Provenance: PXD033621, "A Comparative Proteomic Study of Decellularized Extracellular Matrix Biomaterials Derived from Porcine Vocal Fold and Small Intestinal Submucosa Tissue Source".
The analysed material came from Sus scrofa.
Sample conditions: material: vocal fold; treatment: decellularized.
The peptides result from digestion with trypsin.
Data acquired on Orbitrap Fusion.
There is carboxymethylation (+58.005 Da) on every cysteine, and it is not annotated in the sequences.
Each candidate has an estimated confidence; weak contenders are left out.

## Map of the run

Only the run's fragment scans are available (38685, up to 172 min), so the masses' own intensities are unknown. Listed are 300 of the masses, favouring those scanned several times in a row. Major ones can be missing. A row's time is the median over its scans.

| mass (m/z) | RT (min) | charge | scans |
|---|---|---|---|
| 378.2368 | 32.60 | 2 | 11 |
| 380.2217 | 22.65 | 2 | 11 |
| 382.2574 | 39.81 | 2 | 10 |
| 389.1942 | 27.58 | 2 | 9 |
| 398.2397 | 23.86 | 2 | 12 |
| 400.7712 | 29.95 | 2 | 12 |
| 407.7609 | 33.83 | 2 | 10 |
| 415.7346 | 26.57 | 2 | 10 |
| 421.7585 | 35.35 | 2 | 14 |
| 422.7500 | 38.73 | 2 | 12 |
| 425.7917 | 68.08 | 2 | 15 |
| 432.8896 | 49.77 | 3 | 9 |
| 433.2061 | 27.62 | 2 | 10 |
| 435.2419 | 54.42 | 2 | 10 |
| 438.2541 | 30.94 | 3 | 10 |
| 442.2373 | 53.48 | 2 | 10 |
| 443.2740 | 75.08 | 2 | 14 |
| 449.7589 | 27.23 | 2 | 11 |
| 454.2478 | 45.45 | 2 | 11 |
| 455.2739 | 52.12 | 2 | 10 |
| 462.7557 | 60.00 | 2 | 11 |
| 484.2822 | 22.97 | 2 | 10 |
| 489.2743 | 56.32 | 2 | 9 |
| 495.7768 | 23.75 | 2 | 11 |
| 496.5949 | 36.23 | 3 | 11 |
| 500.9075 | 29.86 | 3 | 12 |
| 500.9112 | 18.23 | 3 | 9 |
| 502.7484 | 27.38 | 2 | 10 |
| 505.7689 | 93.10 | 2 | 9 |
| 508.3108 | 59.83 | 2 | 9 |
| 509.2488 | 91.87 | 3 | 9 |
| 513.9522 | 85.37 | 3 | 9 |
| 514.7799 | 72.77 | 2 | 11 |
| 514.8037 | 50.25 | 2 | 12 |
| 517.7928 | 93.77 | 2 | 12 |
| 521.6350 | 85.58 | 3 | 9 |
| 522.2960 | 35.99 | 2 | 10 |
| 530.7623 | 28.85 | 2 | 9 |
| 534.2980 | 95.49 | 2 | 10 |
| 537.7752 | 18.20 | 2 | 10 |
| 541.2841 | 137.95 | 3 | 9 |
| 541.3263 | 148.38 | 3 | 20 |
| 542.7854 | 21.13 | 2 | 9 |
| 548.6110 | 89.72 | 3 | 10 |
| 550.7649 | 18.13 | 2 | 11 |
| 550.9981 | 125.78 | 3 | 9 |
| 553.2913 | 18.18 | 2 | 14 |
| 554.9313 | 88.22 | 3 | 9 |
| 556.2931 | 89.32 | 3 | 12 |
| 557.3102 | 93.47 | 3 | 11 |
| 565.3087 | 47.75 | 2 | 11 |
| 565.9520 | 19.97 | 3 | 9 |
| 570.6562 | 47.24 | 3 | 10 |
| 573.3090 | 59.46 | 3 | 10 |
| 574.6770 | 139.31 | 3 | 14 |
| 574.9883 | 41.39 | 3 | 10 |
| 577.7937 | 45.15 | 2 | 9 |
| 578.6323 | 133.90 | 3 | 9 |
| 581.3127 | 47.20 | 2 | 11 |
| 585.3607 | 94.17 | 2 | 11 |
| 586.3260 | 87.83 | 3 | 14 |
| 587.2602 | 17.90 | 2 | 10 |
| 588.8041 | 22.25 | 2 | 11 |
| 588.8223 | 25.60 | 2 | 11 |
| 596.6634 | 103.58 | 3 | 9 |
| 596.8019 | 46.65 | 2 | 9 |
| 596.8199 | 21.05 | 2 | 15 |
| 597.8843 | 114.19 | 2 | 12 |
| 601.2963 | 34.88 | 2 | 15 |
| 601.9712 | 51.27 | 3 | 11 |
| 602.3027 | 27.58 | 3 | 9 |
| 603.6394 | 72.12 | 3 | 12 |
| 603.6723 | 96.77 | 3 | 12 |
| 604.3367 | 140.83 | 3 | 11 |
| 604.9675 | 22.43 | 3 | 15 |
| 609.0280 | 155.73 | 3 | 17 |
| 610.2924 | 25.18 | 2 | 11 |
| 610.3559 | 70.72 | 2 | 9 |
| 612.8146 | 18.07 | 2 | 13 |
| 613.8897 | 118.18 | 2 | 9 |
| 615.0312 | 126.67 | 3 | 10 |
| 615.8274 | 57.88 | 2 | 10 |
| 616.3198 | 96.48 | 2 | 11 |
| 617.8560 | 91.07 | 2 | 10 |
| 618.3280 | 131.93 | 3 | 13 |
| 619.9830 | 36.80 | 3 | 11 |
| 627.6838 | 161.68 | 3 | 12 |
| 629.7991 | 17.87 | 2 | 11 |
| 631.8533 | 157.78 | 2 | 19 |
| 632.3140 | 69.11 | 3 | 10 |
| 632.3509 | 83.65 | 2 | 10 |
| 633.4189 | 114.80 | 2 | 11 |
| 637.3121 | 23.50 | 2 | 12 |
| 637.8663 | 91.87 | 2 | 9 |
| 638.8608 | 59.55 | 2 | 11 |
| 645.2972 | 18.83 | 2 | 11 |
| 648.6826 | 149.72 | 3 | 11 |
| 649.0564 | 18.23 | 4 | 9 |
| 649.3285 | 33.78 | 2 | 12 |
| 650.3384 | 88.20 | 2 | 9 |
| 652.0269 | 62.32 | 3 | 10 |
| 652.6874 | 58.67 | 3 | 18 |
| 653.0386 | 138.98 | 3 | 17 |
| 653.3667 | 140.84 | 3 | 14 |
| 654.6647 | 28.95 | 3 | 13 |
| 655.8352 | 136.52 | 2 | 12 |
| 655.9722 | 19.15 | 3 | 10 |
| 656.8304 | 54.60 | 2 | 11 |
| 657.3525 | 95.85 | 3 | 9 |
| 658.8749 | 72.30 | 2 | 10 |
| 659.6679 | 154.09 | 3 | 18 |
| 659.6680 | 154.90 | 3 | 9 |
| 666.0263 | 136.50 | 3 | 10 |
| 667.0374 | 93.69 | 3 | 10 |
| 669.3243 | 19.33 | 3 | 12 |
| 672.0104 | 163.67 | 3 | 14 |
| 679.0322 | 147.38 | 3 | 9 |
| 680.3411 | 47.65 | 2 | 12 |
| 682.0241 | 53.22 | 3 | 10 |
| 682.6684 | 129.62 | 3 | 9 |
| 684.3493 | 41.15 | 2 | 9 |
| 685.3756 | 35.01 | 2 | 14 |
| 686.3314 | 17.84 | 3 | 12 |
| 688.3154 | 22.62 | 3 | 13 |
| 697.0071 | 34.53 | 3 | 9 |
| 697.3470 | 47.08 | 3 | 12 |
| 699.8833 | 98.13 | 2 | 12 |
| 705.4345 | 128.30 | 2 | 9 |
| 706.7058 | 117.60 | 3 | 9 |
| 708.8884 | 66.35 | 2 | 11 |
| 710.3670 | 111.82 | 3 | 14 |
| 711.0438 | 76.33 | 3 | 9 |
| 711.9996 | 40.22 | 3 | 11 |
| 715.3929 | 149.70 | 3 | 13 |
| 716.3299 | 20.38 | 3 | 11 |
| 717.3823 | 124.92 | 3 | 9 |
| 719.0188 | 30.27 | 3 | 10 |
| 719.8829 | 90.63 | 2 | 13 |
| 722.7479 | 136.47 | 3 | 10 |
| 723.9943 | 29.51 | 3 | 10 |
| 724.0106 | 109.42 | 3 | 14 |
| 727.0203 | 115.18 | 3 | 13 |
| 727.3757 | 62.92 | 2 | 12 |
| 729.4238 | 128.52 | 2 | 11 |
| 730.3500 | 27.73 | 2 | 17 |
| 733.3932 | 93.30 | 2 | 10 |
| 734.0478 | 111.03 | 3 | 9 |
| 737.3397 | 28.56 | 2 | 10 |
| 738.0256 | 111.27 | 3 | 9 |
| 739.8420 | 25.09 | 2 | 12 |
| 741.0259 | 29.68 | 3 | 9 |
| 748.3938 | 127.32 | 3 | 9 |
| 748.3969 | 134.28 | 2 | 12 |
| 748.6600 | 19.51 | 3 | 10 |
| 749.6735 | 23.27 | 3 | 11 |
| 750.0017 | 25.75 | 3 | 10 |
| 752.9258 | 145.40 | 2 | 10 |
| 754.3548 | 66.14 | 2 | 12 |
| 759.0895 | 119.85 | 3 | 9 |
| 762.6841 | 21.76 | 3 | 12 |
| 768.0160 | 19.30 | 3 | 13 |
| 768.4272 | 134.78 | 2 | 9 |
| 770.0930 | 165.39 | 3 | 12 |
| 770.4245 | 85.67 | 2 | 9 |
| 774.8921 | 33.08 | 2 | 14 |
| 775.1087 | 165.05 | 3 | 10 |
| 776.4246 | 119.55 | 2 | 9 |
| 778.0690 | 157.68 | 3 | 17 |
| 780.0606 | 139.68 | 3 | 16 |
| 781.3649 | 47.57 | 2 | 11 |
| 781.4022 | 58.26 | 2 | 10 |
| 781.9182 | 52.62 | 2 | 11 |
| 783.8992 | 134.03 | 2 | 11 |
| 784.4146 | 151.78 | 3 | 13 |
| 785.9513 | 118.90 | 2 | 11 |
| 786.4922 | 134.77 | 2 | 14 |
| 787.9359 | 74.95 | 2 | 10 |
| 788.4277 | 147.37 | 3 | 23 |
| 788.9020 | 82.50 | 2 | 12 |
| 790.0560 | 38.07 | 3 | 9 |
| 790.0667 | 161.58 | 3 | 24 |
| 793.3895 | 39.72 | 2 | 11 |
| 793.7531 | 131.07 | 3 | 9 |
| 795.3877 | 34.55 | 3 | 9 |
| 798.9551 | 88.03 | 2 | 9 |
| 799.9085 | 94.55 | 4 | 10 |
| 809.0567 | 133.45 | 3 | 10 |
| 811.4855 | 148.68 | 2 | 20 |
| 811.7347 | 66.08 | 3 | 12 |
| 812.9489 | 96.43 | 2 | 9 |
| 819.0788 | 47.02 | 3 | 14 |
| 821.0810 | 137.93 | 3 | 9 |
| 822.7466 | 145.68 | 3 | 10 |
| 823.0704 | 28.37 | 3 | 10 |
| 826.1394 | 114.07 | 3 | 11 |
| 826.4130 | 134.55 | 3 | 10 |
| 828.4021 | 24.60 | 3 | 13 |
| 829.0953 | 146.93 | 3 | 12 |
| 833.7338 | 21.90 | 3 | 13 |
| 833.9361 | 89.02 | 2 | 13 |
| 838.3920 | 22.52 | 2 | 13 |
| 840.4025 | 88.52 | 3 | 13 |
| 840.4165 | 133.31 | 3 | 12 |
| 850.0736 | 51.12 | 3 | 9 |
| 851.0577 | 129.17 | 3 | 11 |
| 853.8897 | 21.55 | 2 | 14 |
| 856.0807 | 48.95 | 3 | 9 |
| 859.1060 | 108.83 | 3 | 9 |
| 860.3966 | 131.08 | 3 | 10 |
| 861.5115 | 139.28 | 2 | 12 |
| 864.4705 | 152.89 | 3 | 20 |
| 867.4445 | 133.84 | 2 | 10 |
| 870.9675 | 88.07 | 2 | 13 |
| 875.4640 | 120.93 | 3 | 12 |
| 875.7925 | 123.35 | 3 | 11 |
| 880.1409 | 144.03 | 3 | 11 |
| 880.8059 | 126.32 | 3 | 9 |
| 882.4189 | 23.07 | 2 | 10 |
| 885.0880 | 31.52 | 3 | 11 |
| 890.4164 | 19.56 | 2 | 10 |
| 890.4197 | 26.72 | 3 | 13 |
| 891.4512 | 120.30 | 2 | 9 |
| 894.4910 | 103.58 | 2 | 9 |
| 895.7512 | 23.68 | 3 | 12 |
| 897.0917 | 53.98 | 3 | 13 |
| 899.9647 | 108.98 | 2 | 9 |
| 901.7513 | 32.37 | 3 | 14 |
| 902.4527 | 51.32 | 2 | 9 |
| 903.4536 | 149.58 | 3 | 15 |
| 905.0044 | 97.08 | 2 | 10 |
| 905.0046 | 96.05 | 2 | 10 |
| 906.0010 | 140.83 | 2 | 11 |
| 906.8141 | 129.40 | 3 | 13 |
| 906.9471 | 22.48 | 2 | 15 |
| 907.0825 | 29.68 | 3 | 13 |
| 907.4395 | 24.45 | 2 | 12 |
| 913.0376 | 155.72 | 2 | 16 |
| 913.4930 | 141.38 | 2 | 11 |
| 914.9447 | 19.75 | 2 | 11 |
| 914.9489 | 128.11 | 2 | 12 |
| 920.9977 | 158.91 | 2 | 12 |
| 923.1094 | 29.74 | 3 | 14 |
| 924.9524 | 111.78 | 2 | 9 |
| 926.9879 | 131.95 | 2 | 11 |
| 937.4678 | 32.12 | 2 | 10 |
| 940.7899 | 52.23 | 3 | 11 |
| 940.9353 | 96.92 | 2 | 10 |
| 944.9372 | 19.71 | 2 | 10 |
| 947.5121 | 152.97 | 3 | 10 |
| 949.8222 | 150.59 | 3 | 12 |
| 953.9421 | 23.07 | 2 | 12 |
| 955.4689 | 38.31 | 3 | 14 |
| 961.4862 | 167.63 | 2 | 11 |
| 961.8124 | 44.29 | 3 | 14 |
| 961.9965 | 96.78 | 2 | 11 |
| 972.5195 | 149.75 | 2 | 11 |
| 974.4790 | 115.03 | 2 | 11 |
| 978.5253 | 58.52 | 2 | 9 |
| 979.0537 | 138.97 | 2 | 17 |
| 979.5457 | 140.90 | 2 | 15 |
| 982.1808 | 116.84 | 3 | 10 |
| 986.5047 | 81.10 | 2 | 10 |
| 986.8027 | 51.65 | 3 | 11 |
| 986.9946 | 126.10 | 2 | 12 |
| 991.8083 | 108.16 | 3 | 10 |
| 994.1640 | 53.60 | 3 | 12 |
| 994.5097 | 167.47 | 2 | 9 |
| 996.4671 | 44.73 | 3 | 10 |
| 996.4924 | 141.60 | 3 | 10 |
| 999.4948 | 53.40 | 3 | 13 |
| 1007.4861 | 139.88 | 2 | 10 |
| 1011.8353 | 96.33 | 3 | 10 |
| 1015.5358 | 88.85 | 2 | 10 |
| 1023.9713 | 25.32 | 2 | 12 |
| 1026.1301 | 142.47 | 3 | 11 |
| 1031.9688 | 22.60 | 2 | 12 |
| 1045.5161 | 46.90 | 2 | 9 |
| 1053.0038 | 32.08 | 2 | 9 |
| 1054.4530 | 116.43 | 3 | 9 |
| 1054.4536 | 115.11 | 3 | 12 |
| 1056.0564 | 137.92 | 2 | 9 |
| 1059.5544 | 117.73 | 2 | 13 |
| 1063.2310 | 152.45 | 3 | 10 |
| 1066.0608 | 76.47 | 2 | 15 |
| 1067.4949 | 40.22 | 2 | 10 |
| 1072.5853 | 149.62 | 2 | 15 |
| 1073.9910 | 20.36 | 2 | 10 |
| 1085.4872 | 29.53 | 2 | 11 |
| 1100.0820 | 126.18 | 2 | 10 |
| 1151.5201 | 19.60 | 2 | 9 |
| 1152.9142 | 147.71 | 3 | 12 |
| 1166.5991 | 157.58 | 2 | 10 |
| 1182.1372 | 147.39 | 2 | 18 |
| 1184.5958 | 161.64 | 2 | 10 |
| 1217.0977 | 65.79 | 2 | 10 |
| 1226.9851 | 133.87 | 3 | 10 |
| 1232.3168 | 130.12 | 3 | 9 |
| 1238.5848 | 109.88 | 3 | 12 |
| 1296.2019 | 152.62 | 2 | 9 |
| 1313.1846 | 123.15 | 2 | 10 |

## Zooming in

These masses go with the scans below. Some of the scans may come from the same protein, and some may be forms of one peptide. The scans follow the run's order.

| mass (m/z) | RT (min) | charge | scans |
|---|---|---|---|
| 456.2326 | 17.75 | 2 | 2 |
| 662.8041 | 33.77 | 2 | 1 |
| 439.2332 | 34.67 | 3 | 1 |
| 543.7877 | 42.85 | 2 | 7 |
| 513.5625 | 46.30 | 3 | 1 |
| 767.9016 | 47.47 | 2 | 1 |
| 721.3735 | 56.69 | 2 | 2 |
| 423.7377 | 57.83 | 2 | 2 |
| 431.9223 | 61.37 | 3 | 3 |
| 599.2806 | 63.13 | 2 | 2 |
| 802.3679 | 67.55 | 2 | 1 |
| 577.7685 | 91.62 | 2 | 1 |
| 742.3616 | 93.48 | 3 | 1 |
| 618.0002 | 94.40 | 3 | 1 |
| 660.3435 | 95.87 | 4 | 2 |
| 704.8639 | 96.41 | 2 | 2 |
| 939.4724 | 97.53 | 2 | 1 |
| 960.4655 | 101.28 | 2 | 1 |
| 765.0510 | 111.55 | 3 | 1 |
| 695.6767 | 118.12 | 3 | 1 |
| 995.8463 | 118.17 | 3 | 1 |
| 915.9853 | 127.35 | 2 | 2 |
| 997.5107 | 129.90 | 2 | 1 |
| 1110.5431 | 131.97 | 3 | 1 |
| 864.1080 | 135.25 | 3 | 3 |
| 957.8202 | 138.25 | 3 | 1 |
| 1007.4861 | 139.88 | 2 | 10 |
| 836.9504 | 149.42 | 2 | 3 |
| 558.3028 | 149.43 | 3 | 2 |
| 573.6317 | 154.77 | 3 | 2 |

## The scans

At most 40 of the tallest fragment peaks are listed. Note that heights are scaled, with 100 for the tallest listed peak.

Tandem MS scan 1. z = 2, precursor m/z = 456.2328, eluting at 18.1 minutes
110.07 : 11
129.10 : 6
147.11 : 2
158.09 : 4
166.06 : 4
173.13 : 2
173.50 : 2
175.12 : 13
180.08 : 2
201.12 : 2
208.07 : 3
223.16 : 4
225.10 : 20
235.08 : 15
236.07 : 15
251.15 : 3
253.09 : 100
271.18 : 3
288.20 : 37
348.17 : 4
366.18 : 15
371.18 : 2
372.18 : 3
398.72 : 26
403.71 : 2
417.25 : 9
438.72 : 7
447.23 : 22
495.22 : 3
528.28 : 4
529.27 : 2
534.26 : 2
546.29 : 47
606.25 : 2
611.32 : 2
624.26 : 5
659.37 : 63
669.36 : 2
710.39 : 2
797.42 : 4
Peak annotations:
ion	m/z
immonium H	110.07
y1-NH3+	158.09
y1+	175.12
internal HI-CO	223.16
a2+	225.10
b2-H2O+	235.08
internal HI	251.15
b2+	253.09
y2-NH3+	271.18
y2+	288.20
b3-H2O+	348.17
b3+	366.18
internal IEE	372.18
y6++	398.72
y3+	417.25
p-H2O++	447.23
b4+	495.22
y4-H2O+	528.28
y4+	546.29
b5-H2O+	606.25
b5+	624.26
y5+	659.37
Sequence: DHIEEIR
P(correct): 99%
Other possibilities: none in contention

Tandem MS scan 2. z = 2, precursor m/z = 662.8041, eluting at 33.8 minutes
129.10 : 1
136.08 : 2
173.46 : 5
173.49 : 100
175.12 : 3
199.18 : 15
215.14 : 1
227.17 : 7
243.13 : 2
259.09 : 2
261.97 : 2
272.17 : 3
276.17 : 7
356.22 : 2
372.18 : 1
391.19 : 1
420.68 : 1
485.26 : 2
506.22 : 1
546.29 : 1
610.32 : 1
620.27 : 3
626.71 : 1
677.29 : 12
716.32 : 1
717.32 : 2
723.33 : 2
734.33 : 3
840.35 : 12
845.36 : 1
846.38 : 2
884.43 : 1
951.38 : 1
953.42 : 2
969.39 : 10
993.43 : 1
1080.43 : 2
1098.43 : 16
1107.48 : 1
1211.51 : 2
Peak annotations:
ion	m/z
immonium Y	136.08
y1+	175.12
a2+	199.18
internal LE-CO	215.14
b2+	227.17
internal LE	243.13
internal EE	259.09
y2+	276.17
b3+	356.22
internal LEE	372.18
y3+	391.19
y7++	420.68
b4+	485.26
y4+	506.22
y5+	620.27
y6+	677.29
y7+	840.35
y8-H2O+	951.38
y8+	969.39
y9-H2O+	1080.43
y9+	1098.43
y10+	1211.51
Sequence: LLEEYGNDDTR
P(correct): 99%
Other possibilities: none in contention

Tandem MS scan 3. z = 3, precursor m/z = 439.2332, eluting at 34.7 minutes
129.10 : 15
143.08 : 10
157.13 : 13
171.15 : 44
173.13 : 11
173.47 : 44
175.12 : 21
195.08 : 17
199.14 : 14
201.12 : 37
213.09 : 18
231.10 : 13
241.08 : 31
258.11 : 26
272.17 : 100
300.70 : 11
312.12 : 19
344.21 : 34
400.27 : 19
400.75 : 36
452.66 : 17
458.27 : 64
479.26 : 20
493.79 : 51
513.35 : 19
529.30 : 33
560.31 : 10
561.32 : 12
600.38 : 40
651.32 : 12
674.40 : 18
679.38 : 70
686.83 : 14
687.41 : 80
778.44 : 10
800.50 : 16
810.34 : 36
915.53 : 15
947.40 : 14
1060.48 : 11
Peak annotations:
ion	m/z
internal AA	143.08
internal LS-CO	173.13
y1+	175.12
internal LS	201.12
a2+	231.10
b2-H2O+	241.08
internal AAD	258.11
y2+	272.17
y5++	300.70
b3-H2O+	312.12
y6++	344.21
y3+	400.27
y7++	400.75
y8++	458.27
y9++	493.79
y4+	513.35
y10++	529.30
y5+	600.38
y6+	687.41
y7+	800.50
y8+	915.53
Sequence: EEAADLSSLKPR
P(correct): 99%
Other possibilities: none in contention

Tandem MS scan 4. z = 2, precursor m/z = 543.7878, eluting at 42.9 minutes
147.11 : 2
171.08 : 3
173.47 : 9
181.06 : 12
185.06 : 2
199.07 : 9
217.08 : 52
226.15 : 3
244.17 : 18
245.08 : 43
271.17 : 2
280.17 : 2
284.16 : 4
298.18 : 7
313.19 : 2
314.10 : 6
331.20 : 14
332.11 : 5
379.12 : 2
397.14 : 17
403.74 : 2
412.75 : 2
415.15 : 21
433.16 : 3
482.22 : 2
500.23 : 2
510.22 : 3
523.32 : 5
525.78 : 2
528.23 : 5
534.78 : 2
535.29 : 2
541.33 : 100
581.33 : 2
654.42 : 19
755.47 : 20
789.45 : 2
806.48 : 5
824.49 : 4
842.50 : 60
Peak annotations:
ion	m/z
y1+	147.11
a2+	217.08
y2-H2O+	226.15
y2+	244.17
b2+	245.08
y5++	271.17
internal PLS-H2O	280.17
internal PLS	298.18
y3-H2O+	313.19
b3-H2O+	314.10
y3+	331.20
b3+	332.11
y8-H2O++	412.75
b4-H2O+	415.15
b4+	433.16
y5-H2O+	523.32
b5-H2O+	528.23
p-H2O++	534.78
p-H2O++ isotope	535.29
y5+	541.33
y6+	654.42
y7+	755.47
y8-H2O+	824.49
y8+	842.50
Sequence: DESTIPLSPK
P(correct): 99%
Other possibilities: none in contention

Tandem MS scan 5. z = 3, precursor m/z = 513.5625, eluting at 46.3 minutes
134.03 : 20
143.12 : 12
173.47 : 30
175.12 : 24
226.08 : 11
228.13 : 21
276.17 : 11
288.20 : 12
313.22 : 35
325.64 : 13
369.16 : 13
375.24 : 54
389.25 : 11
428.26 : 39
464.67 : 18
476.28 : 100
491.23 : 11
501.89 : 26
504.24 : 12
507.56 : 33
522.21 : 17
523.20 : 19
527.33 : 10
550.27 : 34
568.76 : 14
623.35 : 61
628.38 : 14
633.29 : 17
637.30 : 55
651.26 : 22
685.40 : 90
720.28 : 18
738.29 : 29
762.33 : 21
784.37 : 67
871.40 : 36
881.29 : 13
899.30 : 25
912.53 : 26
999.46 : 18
Peak annotations:
ion	m/z
y1+	175.12
y2+	288.20
b5-H2O++	325.64
b6-H2O++	369.16
y3+	375.24
y4+	476.28
y8-H2O++	491.23
p-H2O+++	507.56
b4-H2O+	522.21
b4-NH3+	523.20
y9++	568.76
y5+	623.35
b5-NH3+	651.26
b6-NH3+	738.29
y6+	784.37
y7+	871.40
b7-NH3+	899.30
y8+	999.46
Sequence: QCIHQSCFTSLR
P(correct): 99%
Other possibilities: none in contention

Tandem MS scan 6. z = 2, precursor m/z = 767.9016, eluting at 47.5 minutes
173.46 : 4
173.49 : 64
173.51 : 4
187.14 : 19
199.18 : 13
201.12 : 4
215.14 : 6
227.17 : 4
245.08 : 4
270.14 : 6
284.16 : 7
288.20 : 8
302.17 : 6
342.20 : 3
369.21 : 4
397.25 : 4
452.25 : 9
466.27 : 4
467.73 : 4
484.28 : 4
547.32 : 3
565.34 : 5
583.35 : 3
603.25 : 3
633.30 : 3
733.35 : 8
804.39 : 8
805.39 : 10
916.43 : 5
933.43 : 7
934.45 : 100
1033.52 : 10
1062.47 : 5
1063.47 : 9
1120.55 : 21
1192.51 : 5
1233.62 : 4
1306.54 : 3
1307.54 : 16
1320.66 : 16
Peak annotations:
ion	m/z
a2+	187.14
internal IS	201.12
b2+	215.14
b3-H2O+	284.16
b3+	302.17
b4-H2O+	397.25
y9++	467.73
b5-H2O+	484.28
b6-H2O+	583.35
y9-H2O+	916.43
y9+	934.45
y10+	1033.52
y11+	1120.55
y12+	1233.62
y13+	1320.66
Sequence: TISLSVPQSEASSTK
P(correct): 90%
Other possibilities: none in contention
Looks chimeric with: LLDEEEATDNDLR/2 at m/z 766.86, with b2+ 227.17, y2+ 288.20, b3+ 342.20, y6+ 733.35, y7+ 804.39, y8+ 933.43, y9+ 1062.47, y11+ 1306.54

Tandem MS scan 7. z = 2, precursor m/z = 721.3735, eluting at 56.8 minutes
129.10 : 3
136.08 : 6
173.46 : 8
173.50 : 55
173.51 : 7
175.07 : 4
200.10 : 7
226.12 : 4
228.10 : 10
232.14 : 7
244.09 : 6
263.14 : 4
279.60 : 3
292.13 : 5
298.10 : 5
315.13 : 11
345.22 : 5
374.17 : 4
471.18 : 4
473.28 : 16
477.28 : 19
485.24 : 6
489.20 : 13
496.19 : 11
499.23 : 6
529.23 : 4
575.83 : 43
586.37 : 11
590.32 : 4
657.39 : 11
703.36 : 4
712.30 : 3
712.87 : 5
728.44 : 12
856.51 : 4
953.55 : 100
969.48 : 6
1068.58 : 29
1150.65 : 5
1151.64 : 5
Peak annotations:
ion	m/z
b2+	175.07
internal AQ	200.10
internal PQ	226.12
b3-H2O+	228.10
y2+	232.14
internal QD	244.09
internal AQD	315.13
y3+	345.22
b4+	374.17
b5-H2O+	471.18
y5+	473.28
y10++	477.28
b5+	489.20
y6+	586.37
y8+	728.44
y10+	953.55
y11+	1068.58
Sequence: SSAQDPQAALGALGR
P(correct): 99%
Other possibilities: none in contention

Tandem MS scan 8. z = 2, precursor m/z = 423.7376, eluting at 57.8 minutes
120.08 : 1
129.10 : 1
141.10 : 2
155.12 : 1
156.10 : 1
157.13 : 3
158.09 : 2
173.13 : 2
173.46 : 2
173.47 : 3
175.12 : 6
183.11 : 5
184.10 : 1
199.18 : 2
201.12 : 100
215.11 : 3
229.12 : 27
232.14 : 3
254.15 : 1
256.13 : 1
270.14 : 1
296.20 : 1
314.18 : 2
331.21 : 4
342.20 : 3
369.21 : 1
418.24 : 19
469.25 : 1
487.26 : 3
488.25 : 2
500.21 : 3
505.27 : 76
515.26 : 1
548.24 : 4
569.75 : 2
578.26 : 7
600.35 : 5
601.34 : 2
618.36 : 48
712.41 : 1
Peak annotations:
ion	m/z
y1-NH3+	158.09
y1+	175.12
a2+	201.12
y2-NH3+	215.11
b2+	229.12
y2+	232.14
y3-NH3+	314.18
y3+	331.21
b3+	342.20
y4+	418.24
y5-H2O+	487.26
y5+	505.27
y6-H2O+	600.35
y6+	618.36
Sequence: DLLSSVGR
P(correct): 99%
Other possibilities: none in contention

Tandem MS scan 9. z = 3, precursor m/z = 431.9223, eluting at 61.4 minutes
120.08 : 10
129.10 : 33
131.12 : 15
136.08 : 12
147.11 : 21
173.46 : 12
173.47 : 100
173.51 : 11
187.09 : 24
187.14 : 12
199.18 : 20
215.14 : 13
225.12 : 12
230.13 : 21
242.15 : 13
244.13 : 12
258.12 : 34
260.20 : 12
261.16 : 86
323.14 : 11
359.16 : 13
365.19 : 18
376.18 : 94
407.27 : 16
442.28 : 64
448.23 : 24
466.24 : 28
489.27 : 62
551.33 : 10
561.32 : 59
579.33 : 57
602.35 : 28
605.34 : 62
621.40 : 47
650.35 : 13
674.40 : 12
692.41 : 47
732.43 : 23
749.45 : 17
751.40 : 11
Peak annotations: none
Sequence: no confident match

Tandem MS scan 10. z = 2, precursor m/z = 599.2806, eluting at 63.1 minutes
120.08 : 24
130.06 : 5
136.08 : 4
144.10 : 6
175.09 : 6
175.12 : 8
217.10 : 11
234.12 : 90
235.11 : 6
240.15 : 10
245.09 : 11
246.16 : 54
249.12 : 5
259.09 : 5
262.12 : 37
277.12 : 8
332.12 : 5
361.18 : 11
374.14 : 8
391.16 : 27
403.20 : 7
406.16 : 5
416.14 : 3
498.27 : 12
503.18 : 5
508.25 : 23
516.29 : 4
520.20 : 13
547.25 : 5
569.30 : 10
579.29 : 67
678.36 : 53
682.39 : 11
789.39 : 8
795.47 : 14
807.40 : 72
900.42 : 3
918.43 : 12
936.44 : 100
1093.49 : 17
Peak annotations:
ion	m/z
immonium F	120.08
y1+	175.12
a2+	234.12
b2-NH3+	245.09
y2+	246.16
internal FE-CO	249.12
internal EE	259.09
b2+	262.12
internal FE	277.12
y3+	361.18
b3-NH3+	374.14
b3+	391.16
internal FEE	406.16
b4-NH3+	503.18
y4+	508.25
b4+	520.20
y5+	579.29
y6+	678.36
y7-H2O+	789.39
y7+	807.40
y8-H2O+	918.43
y8+	936.44
Sequence: NFEEVAFDAR
P(correct): 99%
Other possibilities: none in contention

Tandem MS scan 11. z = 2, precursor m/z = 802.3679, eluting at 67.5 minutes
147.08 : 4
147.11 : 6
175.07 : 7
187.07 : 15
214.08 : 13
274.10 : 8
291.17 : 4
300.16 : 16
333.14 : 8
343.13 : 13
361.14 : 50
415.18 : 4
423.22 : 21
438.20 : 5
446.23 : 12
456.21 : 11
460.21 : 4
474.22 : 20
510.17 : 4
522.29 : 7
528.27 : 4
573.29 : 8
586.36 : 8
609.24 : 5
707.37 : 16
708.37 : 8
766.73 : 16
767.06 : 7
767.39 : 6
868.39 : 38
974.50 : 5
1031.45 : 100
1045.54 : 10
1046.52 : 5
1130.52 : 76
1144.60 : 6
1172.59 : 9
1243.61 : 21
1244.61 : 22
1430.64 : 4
Peak annotations:
ion	m/z
a2+	147.08
y1+	147.11
b2+	175.07
internal GE	187.07
b3-H2O+	214.08
internal SGE	274.10
internal GEI	300.16
a4+	333.14
b4-H2O+	343.13
b4+	361.14
y3+	423.22
a5+	446.23
b5-H2O+	456.21
b5+	474.22
internal YCGQ	510.17
y4+	522.29
b6+	573.29
y6+	707.37
y7+	868.39
y8+	1031.45
y9+	1130.52
y10+	1243.61
y10+ isotope	1244.61
Sequence: SSGEIVYCGQVFEK
P(correct): 99%
Other possibilities: none in contention

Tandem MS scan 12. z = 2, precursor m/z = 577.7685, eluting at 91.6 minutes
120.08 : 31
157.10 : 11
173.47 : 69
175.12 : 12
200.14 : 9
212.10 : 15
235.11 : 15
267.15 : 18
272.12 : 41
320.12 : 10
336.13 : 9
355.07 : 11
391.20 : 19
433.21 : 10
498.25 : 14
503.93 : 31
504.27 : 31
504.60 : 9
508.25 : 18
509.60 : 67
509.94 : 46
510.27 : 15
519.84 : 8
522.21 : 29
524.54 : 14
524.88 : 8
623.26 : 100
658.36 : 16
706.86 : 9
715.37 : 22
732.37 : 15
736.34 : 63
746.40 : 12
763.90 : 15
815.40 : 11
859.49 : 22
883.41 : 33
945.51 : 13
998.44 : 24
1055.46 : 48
Peak annotations:
ion	m/z
immonium F	120.08
b2+	157.10
y1+	175.12
b3+	272.12
internal GDF	320.12
y2+	336.13
y6-H2O++	433.21
y3+	522.21
y4+	623.26
y5+	736.34
y6+	883.41
y7+	998.44
y8+	1055.46
Sequence: VGDFLTWCR
P(correct): 99%
Other possibilities: none in contention

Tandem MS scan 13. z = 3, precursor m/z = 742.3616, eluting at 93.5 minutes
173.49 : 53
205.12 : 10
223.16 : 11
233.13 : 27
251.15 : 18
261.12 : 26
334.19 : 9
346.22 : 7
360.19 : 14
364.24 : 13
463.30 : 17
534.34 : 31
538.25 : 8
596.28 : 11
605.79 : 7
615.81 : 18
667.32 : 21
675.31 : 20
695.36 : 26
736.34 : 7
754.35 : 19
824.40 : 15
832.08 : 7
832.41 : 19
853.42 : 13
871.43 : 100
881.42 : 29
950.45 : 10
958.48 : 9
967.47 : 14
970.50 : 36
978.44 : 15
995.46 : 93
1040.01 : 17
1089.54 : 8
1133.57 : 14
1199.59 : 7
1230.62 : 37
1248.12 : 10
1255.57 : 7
Peak annotations:
ion	m/z
y2+	205.12
a2+	223.16
internal PY-CO	233.13
b2+	251.15
internal PY	261.12
internal PVH	334.19
b3-H2O+	346.22
internal PYV	360.19
b3+	364.24
b4+	463.30
b5+	534.34
y5+	538.25
internal PVHFD	596.28
y11++	615.81
internal PVHFDA	667.32
y6+	675.31
b6+	695.36
b7+	824.40
y8-H2O+	853.42
y8+	871.43
b8+	881.42
a9+	967.47
y9+	970.50
b9-NH3+	978.44
b9+	995.46
y10+	1133.57
y11+	1230.62
b11+	1255.57
Sequence: HIIVACEGNPYVPVHFDASV
P(correct): 99%
Other possibilities: none in contention

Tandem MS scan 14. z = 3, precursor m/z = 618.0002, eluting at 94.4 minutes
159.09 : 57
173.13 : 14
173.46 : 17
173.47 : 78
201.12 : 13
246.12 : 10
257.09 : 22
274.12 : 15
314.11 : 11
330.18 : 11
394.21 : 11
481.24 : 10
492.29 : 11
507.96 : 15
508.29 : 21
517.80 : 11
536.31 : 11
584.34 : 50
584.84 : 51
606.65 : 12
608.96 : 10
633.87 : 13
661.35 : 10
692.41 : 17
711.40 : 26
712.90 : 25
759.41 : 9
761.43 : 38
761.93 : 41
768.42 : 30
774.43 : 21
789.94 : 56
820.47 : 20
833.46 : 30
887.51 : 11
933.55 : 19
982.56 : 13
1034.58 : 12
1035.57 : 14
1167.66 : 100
Peak annotations:
ion	m/z
immonium W	159.09
internal TV-CO	173.13
internal TV	201.12
a2+	246.12
b2+	274.12
y4+	492.29
y14+++	507.96
y14+++ isotope	508.29
y10++	584.34
y10++ isotope	584.84
y11++	633.87
y6+	692.41
y13++	712.90
y14++	761.43
y14++ isotope	761.93
y15++	789.94
y7+	820.47
y16++	833.46
y8+	933.55
y10+	1167.66
Sequence: WSGPGTVPHLQSIFLGR
P(correct): 99%
Other possibilities: none in contention

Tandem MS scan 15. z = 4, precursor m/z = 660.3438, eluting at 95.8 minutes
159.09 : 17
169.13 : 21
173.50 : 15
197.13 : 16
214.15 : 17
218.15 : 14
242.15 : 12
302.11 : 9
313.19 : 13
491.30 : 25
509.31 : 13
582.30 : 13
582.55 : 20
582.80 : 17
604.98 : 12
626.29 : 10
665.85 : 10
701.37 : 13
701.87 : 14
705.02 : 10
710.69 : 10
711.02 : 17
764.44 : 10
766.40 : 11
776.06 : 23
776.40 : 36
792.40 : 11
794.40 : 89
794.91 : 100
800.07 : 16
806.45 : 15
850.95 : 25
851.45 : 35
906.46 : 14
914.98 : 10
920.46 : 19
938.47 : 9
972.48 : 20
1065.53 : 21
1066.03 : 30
Peak annotations:
ion	m/z
immonium W	159.09
internal PV-CO	169.13
internal PV	197.13
a2+	214.15
y2+	218.15
b2+	242.15
internal WD	302.11
b3+	313.19
b5-H2O+	491.30
b5+	509.31
y20++++	582.30
y20++++ isotope	582.55
y20++++ 2nd isotope	582.80
internal PVWDQ	626.29
y11++	665.85
y12++	701.37
y12++ isotope	701.87
y18+++	710.69
y18+++ isotope	711.02
y20+++	776.06
y20+++ isotope	776.40
b7-H2O+	792.40
y14++	794.40
y14++ isotope	794.91
y15++	850.95
y15++ isotope	851.45
y16-NH3++	906.46
y16++	914.98
b8-H2O+	920.46
b8+	938.47
y17++	972.48
y18++	1065.53
y18++ isotope	1066.03
Sequence: QLAPVWDQLGEAYKDHEDIVIAK
P(correct): 90%
Other possibilities: none in contention

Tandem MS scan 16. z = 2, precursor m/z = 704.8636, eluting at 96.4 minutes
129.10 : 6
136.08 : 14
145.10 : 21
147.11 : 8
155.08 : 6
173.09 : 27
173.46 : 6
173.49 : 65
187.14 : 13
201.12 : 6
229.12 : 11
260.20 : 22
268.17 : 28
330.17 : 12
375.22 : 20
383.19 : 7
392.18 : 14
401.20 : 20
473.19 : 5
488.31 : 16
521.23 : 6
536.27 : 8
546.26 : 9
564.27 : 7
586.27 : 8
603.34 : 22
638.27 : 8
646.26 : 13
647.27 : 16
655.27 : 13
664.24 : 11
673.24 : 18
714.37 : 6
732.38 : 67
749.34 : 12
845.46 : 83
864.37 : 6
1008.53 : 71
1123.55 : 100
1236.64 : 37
Peak annotations:
ion	m/z
y1-H2O+	129.10
immonium Y	136.08
a2+	145.10
y1+	147.11
b2-H2O+	155.08
b2+	173.09
internal LD-CO	201.12
internal LD	229.12
y2+	260.20
b3-H2O+	268.17
internal TLD	330.17
y3+	375.22
b4-H2O+	383.19
internal LDY	392.18
b4+	401.20
internal EDID	473.19
y4+	488.31
internal DYLE	521.23
a5+	536.27
b5-H2O+	546.26
b5+	564.27
y5+	603.34
y6-H2O+	714.37
y6+	732.38
y7+	845.46
y8+	1008.53
y9+	1123.55
y10+	1236.64
Sequence: ATLDYLEDIDLK
P(correct): 99%
Other possibilities: none in contention

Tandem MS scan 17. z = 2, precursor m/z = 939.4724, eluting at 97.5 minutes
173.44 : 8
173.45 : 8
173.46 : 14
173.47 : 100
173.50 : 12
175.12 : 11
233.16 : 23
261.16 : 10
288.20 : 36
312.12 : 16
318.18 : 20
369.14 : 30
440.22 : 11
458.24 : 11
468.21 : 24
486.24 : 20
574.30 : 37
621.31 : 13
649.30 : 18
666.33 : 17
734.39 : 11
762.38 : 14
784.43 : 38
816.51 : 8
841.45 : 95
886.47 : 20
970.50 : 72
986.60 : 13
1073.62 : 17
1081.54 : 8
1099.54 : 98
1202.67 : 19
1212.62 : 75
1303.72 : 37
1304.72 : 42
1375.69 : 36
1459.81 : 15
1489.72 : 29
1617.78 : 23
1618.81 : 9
Peak annotations:
ion	m/z
y1+	175.12
a2+	233.16
b2+	261.16
y2+	288.20
b3+	318.18
b5-NH3+	486.24
y5+	574.30
b6-NH3+	649.30
b6+	666.33
b7-NH3+	762.38
y7+	784.43
y8+	841.45
y9+	970.50
y10-H2O+	1081.54
y10+	1099.54
y11+	1212.62
y12+	1375.69
y13+	1489.72
y15+	1617.78
Sequence: FLGANYLEEGPIGNDIR
P(correct): 99%
Other possibilities: none in contention

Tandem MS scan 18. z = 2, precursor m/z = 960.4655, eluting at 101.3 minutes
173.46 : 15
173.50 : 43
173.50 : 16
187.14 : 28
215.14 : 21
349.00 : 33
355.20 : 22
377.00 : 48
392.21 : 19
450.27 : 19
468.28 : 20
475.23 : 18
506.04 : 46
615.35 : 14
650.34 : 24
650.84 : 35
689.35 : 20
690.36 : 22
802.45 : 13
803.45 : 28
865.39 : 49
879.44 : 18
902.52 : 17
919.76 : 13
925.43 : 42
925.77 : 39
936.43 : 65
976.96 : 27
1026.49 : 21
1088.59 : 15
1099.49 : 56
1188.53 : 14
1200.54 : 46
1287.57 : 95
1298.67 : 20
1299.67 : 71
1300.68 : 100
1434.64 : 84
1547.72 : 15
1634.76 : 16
Peak annotations:
ion	m/z
a2+	187.14
b2+	215.14
b4-H2O+	355.20
y4+	392.21
b5-H2O+	468.28
b6-H2O+	615.35
y9+	865.39
y10+	936.43
y11+	1099.49
y12+	1200.54
y13+	1287.57
y14+	1434.64
y15+	1547.72
y16+	1634.76
Sequence: TLASLFSTYASAEADSGTK
P(correct): 99%
Other possibilities: none in contention

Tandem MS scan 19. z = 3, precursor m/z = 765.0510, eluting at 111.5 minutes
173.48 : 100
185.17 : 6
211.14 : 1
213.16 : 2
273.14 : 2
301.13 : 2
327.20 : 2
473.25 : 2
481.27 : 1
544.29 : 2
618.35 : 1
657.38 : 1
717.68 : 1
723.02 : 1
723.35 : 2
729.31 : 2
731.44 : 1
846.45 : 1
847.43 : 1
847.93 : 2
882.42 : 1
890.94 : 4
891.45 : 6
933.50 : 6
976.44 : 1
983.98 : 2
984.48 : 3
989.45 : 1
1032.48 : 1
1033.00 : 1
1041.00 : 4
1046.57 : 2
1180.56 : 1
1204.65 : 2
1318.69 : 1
Peak annotations:
ion	m/z
a2+	185.17
b2+	213.16
b3+	327.20
y5+	618.35
y6+	731.44
y7+	846.45
y15++	847.43
y15++ isotope	847.93
y16-NH3++	882.42
y16++	890.94
y16++ isotope	891.45
y8+	933.50
y17++	983.98
y17++ isotope	984.48
y18-NH3++	1032.48
y18++	1041.00
y9+	1046.57
y11+	1204.65
y12+	1318.69
Sequence: LVNWSCTLNSAISDIEVDKK
P(correct): 99%
Other possibilities: none in contention

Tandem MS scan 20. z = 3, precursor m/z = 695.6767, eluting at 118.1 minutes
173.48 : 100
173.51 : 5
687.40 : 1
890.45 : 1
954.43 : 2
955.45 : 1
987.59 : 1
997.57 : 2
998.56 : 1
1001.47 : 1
Peak annotations:
ion	m/z
y8+	890.45
b8+	954.43
y9-NH3+	1001.47
Sequence: ETDHMLQVLQESLGELDK
P(correct): 60%
Other possibilities: none in contention

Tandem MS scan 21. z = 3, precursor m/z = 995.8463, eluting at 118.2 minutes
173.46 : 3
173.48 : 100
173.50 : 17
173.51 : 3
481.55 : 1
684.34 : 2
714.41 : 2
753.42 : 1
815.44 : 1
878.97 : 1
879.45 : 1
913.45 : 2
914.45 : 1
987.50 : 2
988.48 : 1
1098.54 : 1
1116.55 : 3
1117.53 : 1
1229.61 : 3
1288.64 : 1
Peak annotations:
ion	m/z
y6+	714.41
b17++	878.97
y8-NH3+	913.45
y9+	987.50
y10-H2O+	1098.54
y10+	1116.55
y11+	1229.61
b13+	1288.64
Sequence: KADLNSITESSAALQNLIEGSEPVLEEK
P(correct): 60%
Other possibilities: none in contention

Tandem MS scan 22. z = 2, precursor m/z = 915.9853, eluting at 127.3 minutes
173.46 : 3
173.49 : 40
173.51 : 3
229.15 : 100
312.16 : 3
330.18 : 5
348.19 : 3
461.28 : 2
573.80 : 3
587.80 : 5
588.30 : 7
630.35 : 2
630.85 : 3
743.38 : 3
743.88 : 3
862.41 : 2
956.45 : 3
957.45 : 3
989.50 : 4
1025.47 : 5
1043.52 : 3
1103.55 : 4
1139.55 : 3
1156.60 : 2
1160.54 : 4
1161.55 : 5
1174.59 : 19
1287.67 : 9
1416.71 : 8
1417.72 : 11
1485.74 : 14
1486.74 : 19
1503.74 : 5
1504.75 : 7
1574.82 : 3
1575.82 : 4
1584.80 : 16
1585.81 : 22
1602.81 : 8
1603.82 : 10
Peak annotations:
ion	m/z
y2+	229.15
b3-H2O+	330.18
b3+	348.19
b4+	461.28
b10++	587.80
b10++ isotope	588.30
b13-H2O++	743.38
b13-H2O++ isotope	743.88
b8+	989.50
b9+	1103.55
b10+	1174.59
b11+	1287.67
b12+	1416.71
b12+ isotope	1417.72
b13-H2O+	1485.74
b13-H2O+ isotope	1486.74
b13+	1503.74
b13+ isotope	1504.75
a14+	1574.82
a14+ isotope	1575.82
b14-H2O+	1584.80
b14-H2O+ isotope	1585.81
b14+	1602.81
b14+ isotope	1603.82
Sequence: LSFLYLDHNALESVPL
P(correct): 99%
Other possibilities: none in contention

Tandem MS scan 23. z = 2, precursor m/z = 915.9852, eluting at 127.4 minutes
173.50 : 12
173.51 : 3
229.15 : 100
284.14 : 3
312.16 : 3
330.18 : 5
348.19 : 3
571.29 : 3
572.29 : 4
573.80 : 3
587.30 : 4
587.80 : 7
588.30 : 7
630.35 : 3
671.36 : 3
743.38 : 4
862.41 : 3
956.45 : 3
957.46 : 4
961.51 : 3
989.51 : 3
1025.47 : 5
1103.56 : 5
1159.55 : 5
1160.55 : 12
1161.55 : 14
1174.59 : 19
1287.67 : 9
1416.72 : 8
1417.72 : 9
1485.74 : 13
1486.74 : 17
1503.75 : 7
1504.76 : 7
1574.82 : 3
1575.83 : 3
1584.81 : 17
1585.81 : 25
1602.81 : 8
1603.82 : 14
Same precursor as scan 22 and at about the same time. Shared peaks include that scan's b9+, b10+, b10++, b11+, b12+, b13+, b14+ and y2+.
Peak annotations:
ion	m/z
y2+	229.15
b3-H2O+	330.18
b3+	348.19
b10++	587.80
b10++ isotope	588.30
b13-H2O++	743.38
y9-H2O+	961.51
b8+	989.51
b9+	1103.56
b10+	1174.59
b11+	1287.67
b12+	1416.72
b12+ isotope	1417.72
b13-H2O+	1485.74
b13-NH3+	1486.74
b13+	1503.75
b13+ isotope	1504.76
a14+	1574.82
a14+ isotope	1575.83
b14-H2O+	1584.81
b14-NH3+	1585.81
b14+	1602.81
b14+ isotope	1603.82
Sequence: LSFLYLDHNALESVPL
P(correct): 99%
Other possibilities: none in contention

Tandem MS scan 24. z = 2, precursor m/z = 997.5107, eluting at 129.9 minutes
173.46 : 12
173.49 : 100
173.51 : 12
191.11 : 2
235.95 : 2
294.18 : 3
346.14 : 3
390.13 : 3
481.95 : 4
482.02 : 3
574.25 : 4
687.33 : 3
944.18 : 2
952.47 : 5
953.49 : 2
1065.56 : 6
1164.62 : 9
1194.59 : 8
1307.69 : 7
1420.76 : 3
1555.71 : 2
Peak annotations:
ion	m/z
y2+	294.18
b3+	346.14
b5+	574.25
b6+	687.33
y8+	952.47
y16-NH3++	953.49
y9+	1065.56
y10+	1194.59
y11+	1307.69
y12+	1420.76
Sequence: ALCLDLLELNTTNEVFK
P(correct): 90%
Other possibilities: none in contention

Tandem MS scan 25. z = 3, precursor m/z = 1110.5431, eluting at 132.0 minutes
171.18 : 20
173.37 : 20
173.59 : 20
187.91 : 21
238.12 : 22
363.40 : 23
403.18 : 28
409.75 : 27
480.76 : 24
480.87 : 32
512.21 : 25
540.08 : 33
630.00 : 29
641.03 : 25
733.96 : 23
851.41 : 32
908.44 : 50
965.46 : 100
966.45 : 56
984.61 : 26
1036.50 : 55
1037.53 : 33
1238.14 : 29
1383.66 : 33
Peak annotations:
ion	m/z
y7+	851.41
y8+	908.44
y9+	965.46
y10+	1036.50
y13+	1383.66
Sequence: LLIGQEPLSYQCLVTTEAFEAGGPYSDLEK
P(correct): 60%
Other possibilities: none in contention

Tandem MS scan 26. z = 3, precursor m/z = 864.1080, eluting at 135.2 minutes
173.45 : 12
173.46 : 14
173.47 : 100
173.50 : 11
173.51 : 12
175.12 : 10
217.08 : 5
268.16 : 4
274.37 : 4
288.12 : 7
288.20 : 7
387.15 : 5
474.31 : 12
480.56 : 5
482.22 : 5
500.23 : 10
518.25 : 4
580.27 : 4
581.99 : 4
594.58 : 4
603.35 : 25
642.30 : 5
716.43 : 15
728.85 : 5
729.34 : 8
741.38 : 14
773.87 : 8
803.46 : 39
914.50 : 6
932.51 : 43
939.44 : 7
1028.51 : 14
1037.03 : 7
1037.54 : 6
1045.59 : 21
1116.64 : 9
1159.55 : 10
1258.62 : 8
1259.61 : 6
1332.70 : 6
Peak annotations:
ion	m/z
y1+	175.12
internal ES	217.08
internal TDA	288.12
y2+	288.20
b4-H2O+	387.15
y4+	474.31
b5-H2O+	500.23
b5+	518.25
b11++	580.27
y5+	603.35
y6+	716.43
b14-H2O++	728.85
b14-NH3++	729.34
y7+	803.46
y8-H2O+	914.50
y8+	932.51
y19-NH3++	1028.51
y19++	1037.03
y9+	1045.59
y10+	1116.64
b11+	1159.55
b12+	1258.62
y12+	1332.70
Sequence: STESLPEKTDAVSEALESLESVLR
P(correct): 99%
Other possibilities: none in contention

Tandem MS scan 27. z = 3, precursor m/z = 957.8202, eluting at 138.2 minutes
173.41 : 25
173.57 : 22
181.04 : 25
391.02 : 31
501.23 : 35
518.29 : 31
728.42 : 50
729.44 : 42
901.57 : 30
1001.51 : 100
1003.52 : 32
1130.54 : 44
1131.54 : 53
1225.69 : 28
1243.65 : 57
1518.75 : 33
Peak annotations:
ion	m/z
b5+	501.23
y4+	518.29
y6+	728.42
y9+	1001.51
y10+	1130.54
y10+ isotope	1131.54
y11+	1243.65
Sequence: ADLNSITESSAALQNLIEGSEPILEEK
P(correct): 60%
Other possibilities: none in contention

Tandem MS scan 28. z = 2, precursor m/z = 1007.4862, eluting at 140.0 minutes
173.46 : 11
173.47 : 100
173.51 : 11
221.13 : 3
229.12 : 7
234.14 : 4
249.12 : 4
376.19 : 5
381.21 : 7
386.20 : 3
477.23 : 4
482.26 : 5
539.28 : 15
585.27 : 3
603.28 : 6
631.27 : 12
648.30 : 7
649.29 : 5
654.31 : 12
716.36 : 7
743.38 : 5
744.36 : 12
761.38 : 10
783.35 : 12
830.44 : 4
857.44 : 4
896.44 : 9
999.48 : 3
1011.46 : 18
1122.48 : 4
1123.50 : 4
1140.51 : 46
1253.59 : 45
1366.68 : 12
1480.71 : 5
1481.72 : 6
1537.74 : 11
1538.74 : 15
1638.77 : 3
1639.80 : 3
Peak annotations:
ion	m/z
internal FT-CO	221.13
b2+	229.12
y2+	234.14
internal FT	249.12
b3+	376.19
y3+	381.21
internal TGNL	386.20
b4+	477.23
y4+	482.26
y5+	539.28
b6-NH3+	631.27
b6+	648.30
y6+	654.31
b7-H2O+	743.38
b7-NH3+	744.36
b7+	761.38
y7+	783.35
b8-NH3+	857.44
y8+	896.44
y9+	1011.46
y10-H2O+	1122.48
y10-NH3+	1123.50
y10+	1140.51
y11+	1253.59
y12+	1366.68
y13+	1480.71
y13+ isotope	1481.72
y14+	1537.74
y14+ isotope	1538.74
y15+	1638.77
Sequence: LDFTGNLIEDIEDGTFSK
P(correct): 99%
Other possibilities: none in contention

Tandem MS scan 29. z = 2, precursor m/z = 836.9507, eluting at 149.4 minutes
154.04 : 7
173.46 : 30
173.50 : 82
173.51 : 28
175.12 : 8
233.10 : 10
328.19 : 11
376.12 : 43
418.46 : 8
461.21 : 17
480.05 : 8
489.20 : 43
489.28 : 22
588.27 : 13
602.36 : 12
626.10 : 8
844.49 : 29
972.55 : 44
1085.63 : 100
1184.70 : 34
Peak annotations:
ion	m/z
y1+	175.12
a2+	233.10
internal VDL	328.19
b3+	376.12
a4+	461.21
b4+	489.20
y4+	489.28
b5+	588.27
y5+	602.36
y7+	844.49
y8+	972.55
y9+	1085.63
y10+	1184.70
Sequence: CVDLVIQELINTVR
P(correct): 99%
Other possibilities: none in contention

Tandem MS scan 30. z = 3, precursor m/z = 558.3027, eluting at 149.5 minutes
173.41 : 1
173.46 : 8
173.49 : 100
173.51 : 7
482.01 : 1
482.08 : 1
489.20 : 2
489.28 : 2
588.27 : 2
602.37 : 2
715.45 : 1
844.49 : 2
The same neutral mass as scan 29, in a different charge state and at about the same time. Recurring here: scan 29's b4+, b5+, y4+, y5+ and y7+.
Peak annotations:
ion	m/z
b4+	489.20
y4+	489.28
b5+	588.27
y5+	602.37
y6+	715.45
y7+	844.49
Sequence: CVDLVIQELINTVR
P(correct): 90%
Other possibilities: none in contention

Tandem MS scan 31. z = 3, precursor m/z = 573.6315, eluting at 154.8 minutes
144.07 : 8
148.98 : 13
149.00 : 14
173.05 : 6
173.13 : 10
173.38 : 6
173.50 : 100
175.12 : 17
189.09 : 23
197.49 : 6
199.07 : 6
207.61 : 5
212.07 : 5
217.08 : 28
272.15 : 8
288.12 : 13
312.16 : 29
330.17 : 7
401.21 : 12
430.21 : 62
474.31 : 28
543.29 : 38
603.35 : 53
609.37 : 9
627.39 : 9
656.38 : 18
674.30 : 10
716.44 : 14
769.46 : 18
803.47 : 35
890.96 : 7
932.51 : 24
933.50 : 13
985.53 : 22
Against scan 26, this peptide measures about 871.43 Da lighter. The peaks in common include that scan's y1+, y4+, y5+, y6+, y7+ and y8+. Moved by the same mass: that scan's b11+ to 288.12 (b3+ here).
Peak annotations:
ion	m/z
y1+	175.12
a2+	189.09
b2-H2O+	199.07
b2+	217.08
b3+	288.12
internal LES-H2O	312.16
internal LES	330.17
internal SEAL	401.21
y4+	474.31
y5+	603.35
b7+	674.30
y6+	716.44
y7+	803.47
y8+	932.51
Sequence: TDAVSEALESLESVLR
P(correct): 99%
Other possibilities: none in contention

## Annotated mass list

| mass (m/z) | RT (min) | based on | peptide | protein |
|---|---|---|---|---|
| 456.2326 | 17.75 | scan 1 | DHIEEIR | OGN |
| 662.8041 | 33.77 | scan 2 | LLEEYGNDDTR | Utrophin (A0A4X1VQ13) |
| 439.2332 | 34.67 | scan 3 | EEAADLSSLKPR | PRXL2A |
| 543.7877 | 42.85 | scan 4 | DESTIPLSPK | OGN |
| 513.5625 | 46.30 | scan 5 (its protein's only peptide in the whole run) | QCIHQSCFTSLR | MFAP5 (rests on one peptide) |
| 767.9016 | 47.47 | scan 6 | TISLSVPQSEASSTK | AMPD1 |
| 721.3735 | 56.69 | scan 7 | SSAQDPQAALGALGR | valine--tRNA ligase (A0A8D1LAQ7) |
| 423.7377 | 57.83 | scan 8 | DLLSSVGR | ANXA7 |
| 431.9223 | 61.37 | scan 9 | unknown | - |
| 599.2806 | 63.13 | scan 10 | NFEEVAFDAR | Protein disulfide-isomerase (A0A8D0VI39) |
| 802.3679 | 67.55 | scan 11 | SSGEIVYCGQVFEK | RPL18A |
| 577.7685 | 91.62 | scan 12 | VGDFLTWCR | ADP-ribosyl cyclase/cyclic ADP-ribose hydrolase (A0A8D0U5Z8) |
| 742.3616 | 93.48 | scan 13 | HIIVACEGNPYVPVHFDASV | RNASE1 of Bos taurus, a contaminant |
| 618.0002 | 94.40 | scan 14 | WSGPGTVPHLQSIFLGR | ADP-ribosyl cyclase/cyclic ADP-ribose hydrolase (A0A8D0U5Z8) |
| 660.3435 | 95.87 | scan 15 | QLAPVWDQLGEAYKDHEDIVIAK | Protein disulfide-isomerase (A0A8D0VI39) |
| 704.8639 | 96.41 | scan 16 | ATLDYLEDIDLK | PRXL2A |
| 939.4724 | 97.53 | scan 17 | FLGANYLEEGPIGNDIR | AMPD1 |
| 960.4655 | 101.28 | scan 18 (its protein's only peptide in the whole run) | TLASLFSTYASAEADSGTK | MYH8 (rests on one peptide) |
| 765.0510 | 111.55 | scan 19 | LVNWSCTLNSAISDIEVDKK | valine--tRNA ligase (A0A8D1LAQ7) |
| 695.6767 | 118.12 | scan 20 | ETDHMLQVLQESLGELDK (uncertain) | Utrophin (A0A4X1VQ13), if the peptide is right |
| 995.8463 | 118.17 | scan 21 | KADLNSITESSAALQNLIEGSEPVLEEK (uncertain) | Utrophin (A0A4X1VQ13), if the peptide is right |
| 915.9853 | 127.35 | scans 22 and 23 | LSFLYLDHNALESVPL | OGN |
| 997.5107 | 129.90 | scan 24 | ALCLDLLELNTTNEVFK | Utrophin (A0A4X1VQ13) |
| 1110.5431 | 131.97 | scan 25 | LLIGQEPLSYQCLVTTEAFEAGGPYSDLEK (uncertain) | Utrophin (A0A4X1VQ13), if the peptide is right |
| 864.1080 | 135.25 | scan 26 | STESLPEKTDAVSEALESLESVLR | Utrophin (A0A4X1VQ13) |
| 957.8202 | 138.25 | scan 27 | ADLNSITESSAALQNLIEGSEPILEEK (uncertain) | a variant or close relative of Utrophin (A0A4X1VQ13), if the peptide is right |
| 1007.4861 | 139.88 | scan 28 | LDFTGNLIEDIEDGTFSK | OGN |
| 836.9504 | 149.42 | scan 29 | CVDLVIQELINTVR | DNM2 |
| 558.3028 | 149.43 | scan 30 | CVDLVIQELINTVR | DNM2 |
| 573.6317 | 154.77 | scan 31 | TDAVSEALESLESVLR | Utrophin (A0A4X1VQ13) |

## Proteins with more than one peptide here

- Scans 1, 4, 22, 23 and 28: 4 peptides of Mimecan (OGN, A0A8D0X3E2). These scans cover residues 76-85, 148-165, 215-230 and 265-271 of its 298 residues.
- Scans 2, 24, 26 and 31: 4 peptides of Utrophin (A0A4X1VQ13). These scans cover residues 1258-1281, 2402-2412 and 2875-2891 of its 3451 residues. Scans 20, 21, 25 and 27 may belong here too.
- Scans 3 and 16: 2 peptides of Peroxiredoxin-like 2A (PRXL2A, A0A4X1SGY1). These scans cover residues 46-57 and 92-103 of its 231 residues.
- Scans 6 and 17: 2 peptides of AMP deaminase (AMPD1, A0A8D1MIJ2). These scans cover residues 110-124 and 729-745 of its 776 residues.
- Scans 7 and 19: 2 peptides of valine--tRNA ligase (A0A8D1LAQ7). These scans cover residues 123-137 and 475-494 of its 1340 residues.
- Scans 10 and 15: 2 peptides of Protein disulfide-isomerase (A0A8D0VI39). These scans cover residues 373-382 and 399-421 of its 505 residues.
- Scans 12 and 14: 2 peptides of ADP-ribosyl cyclase/cyclic ADP-ribose hydrolase (A0A8D0U5Z8). These scans cover residues 42-58 and 145-153 of its 326 residues.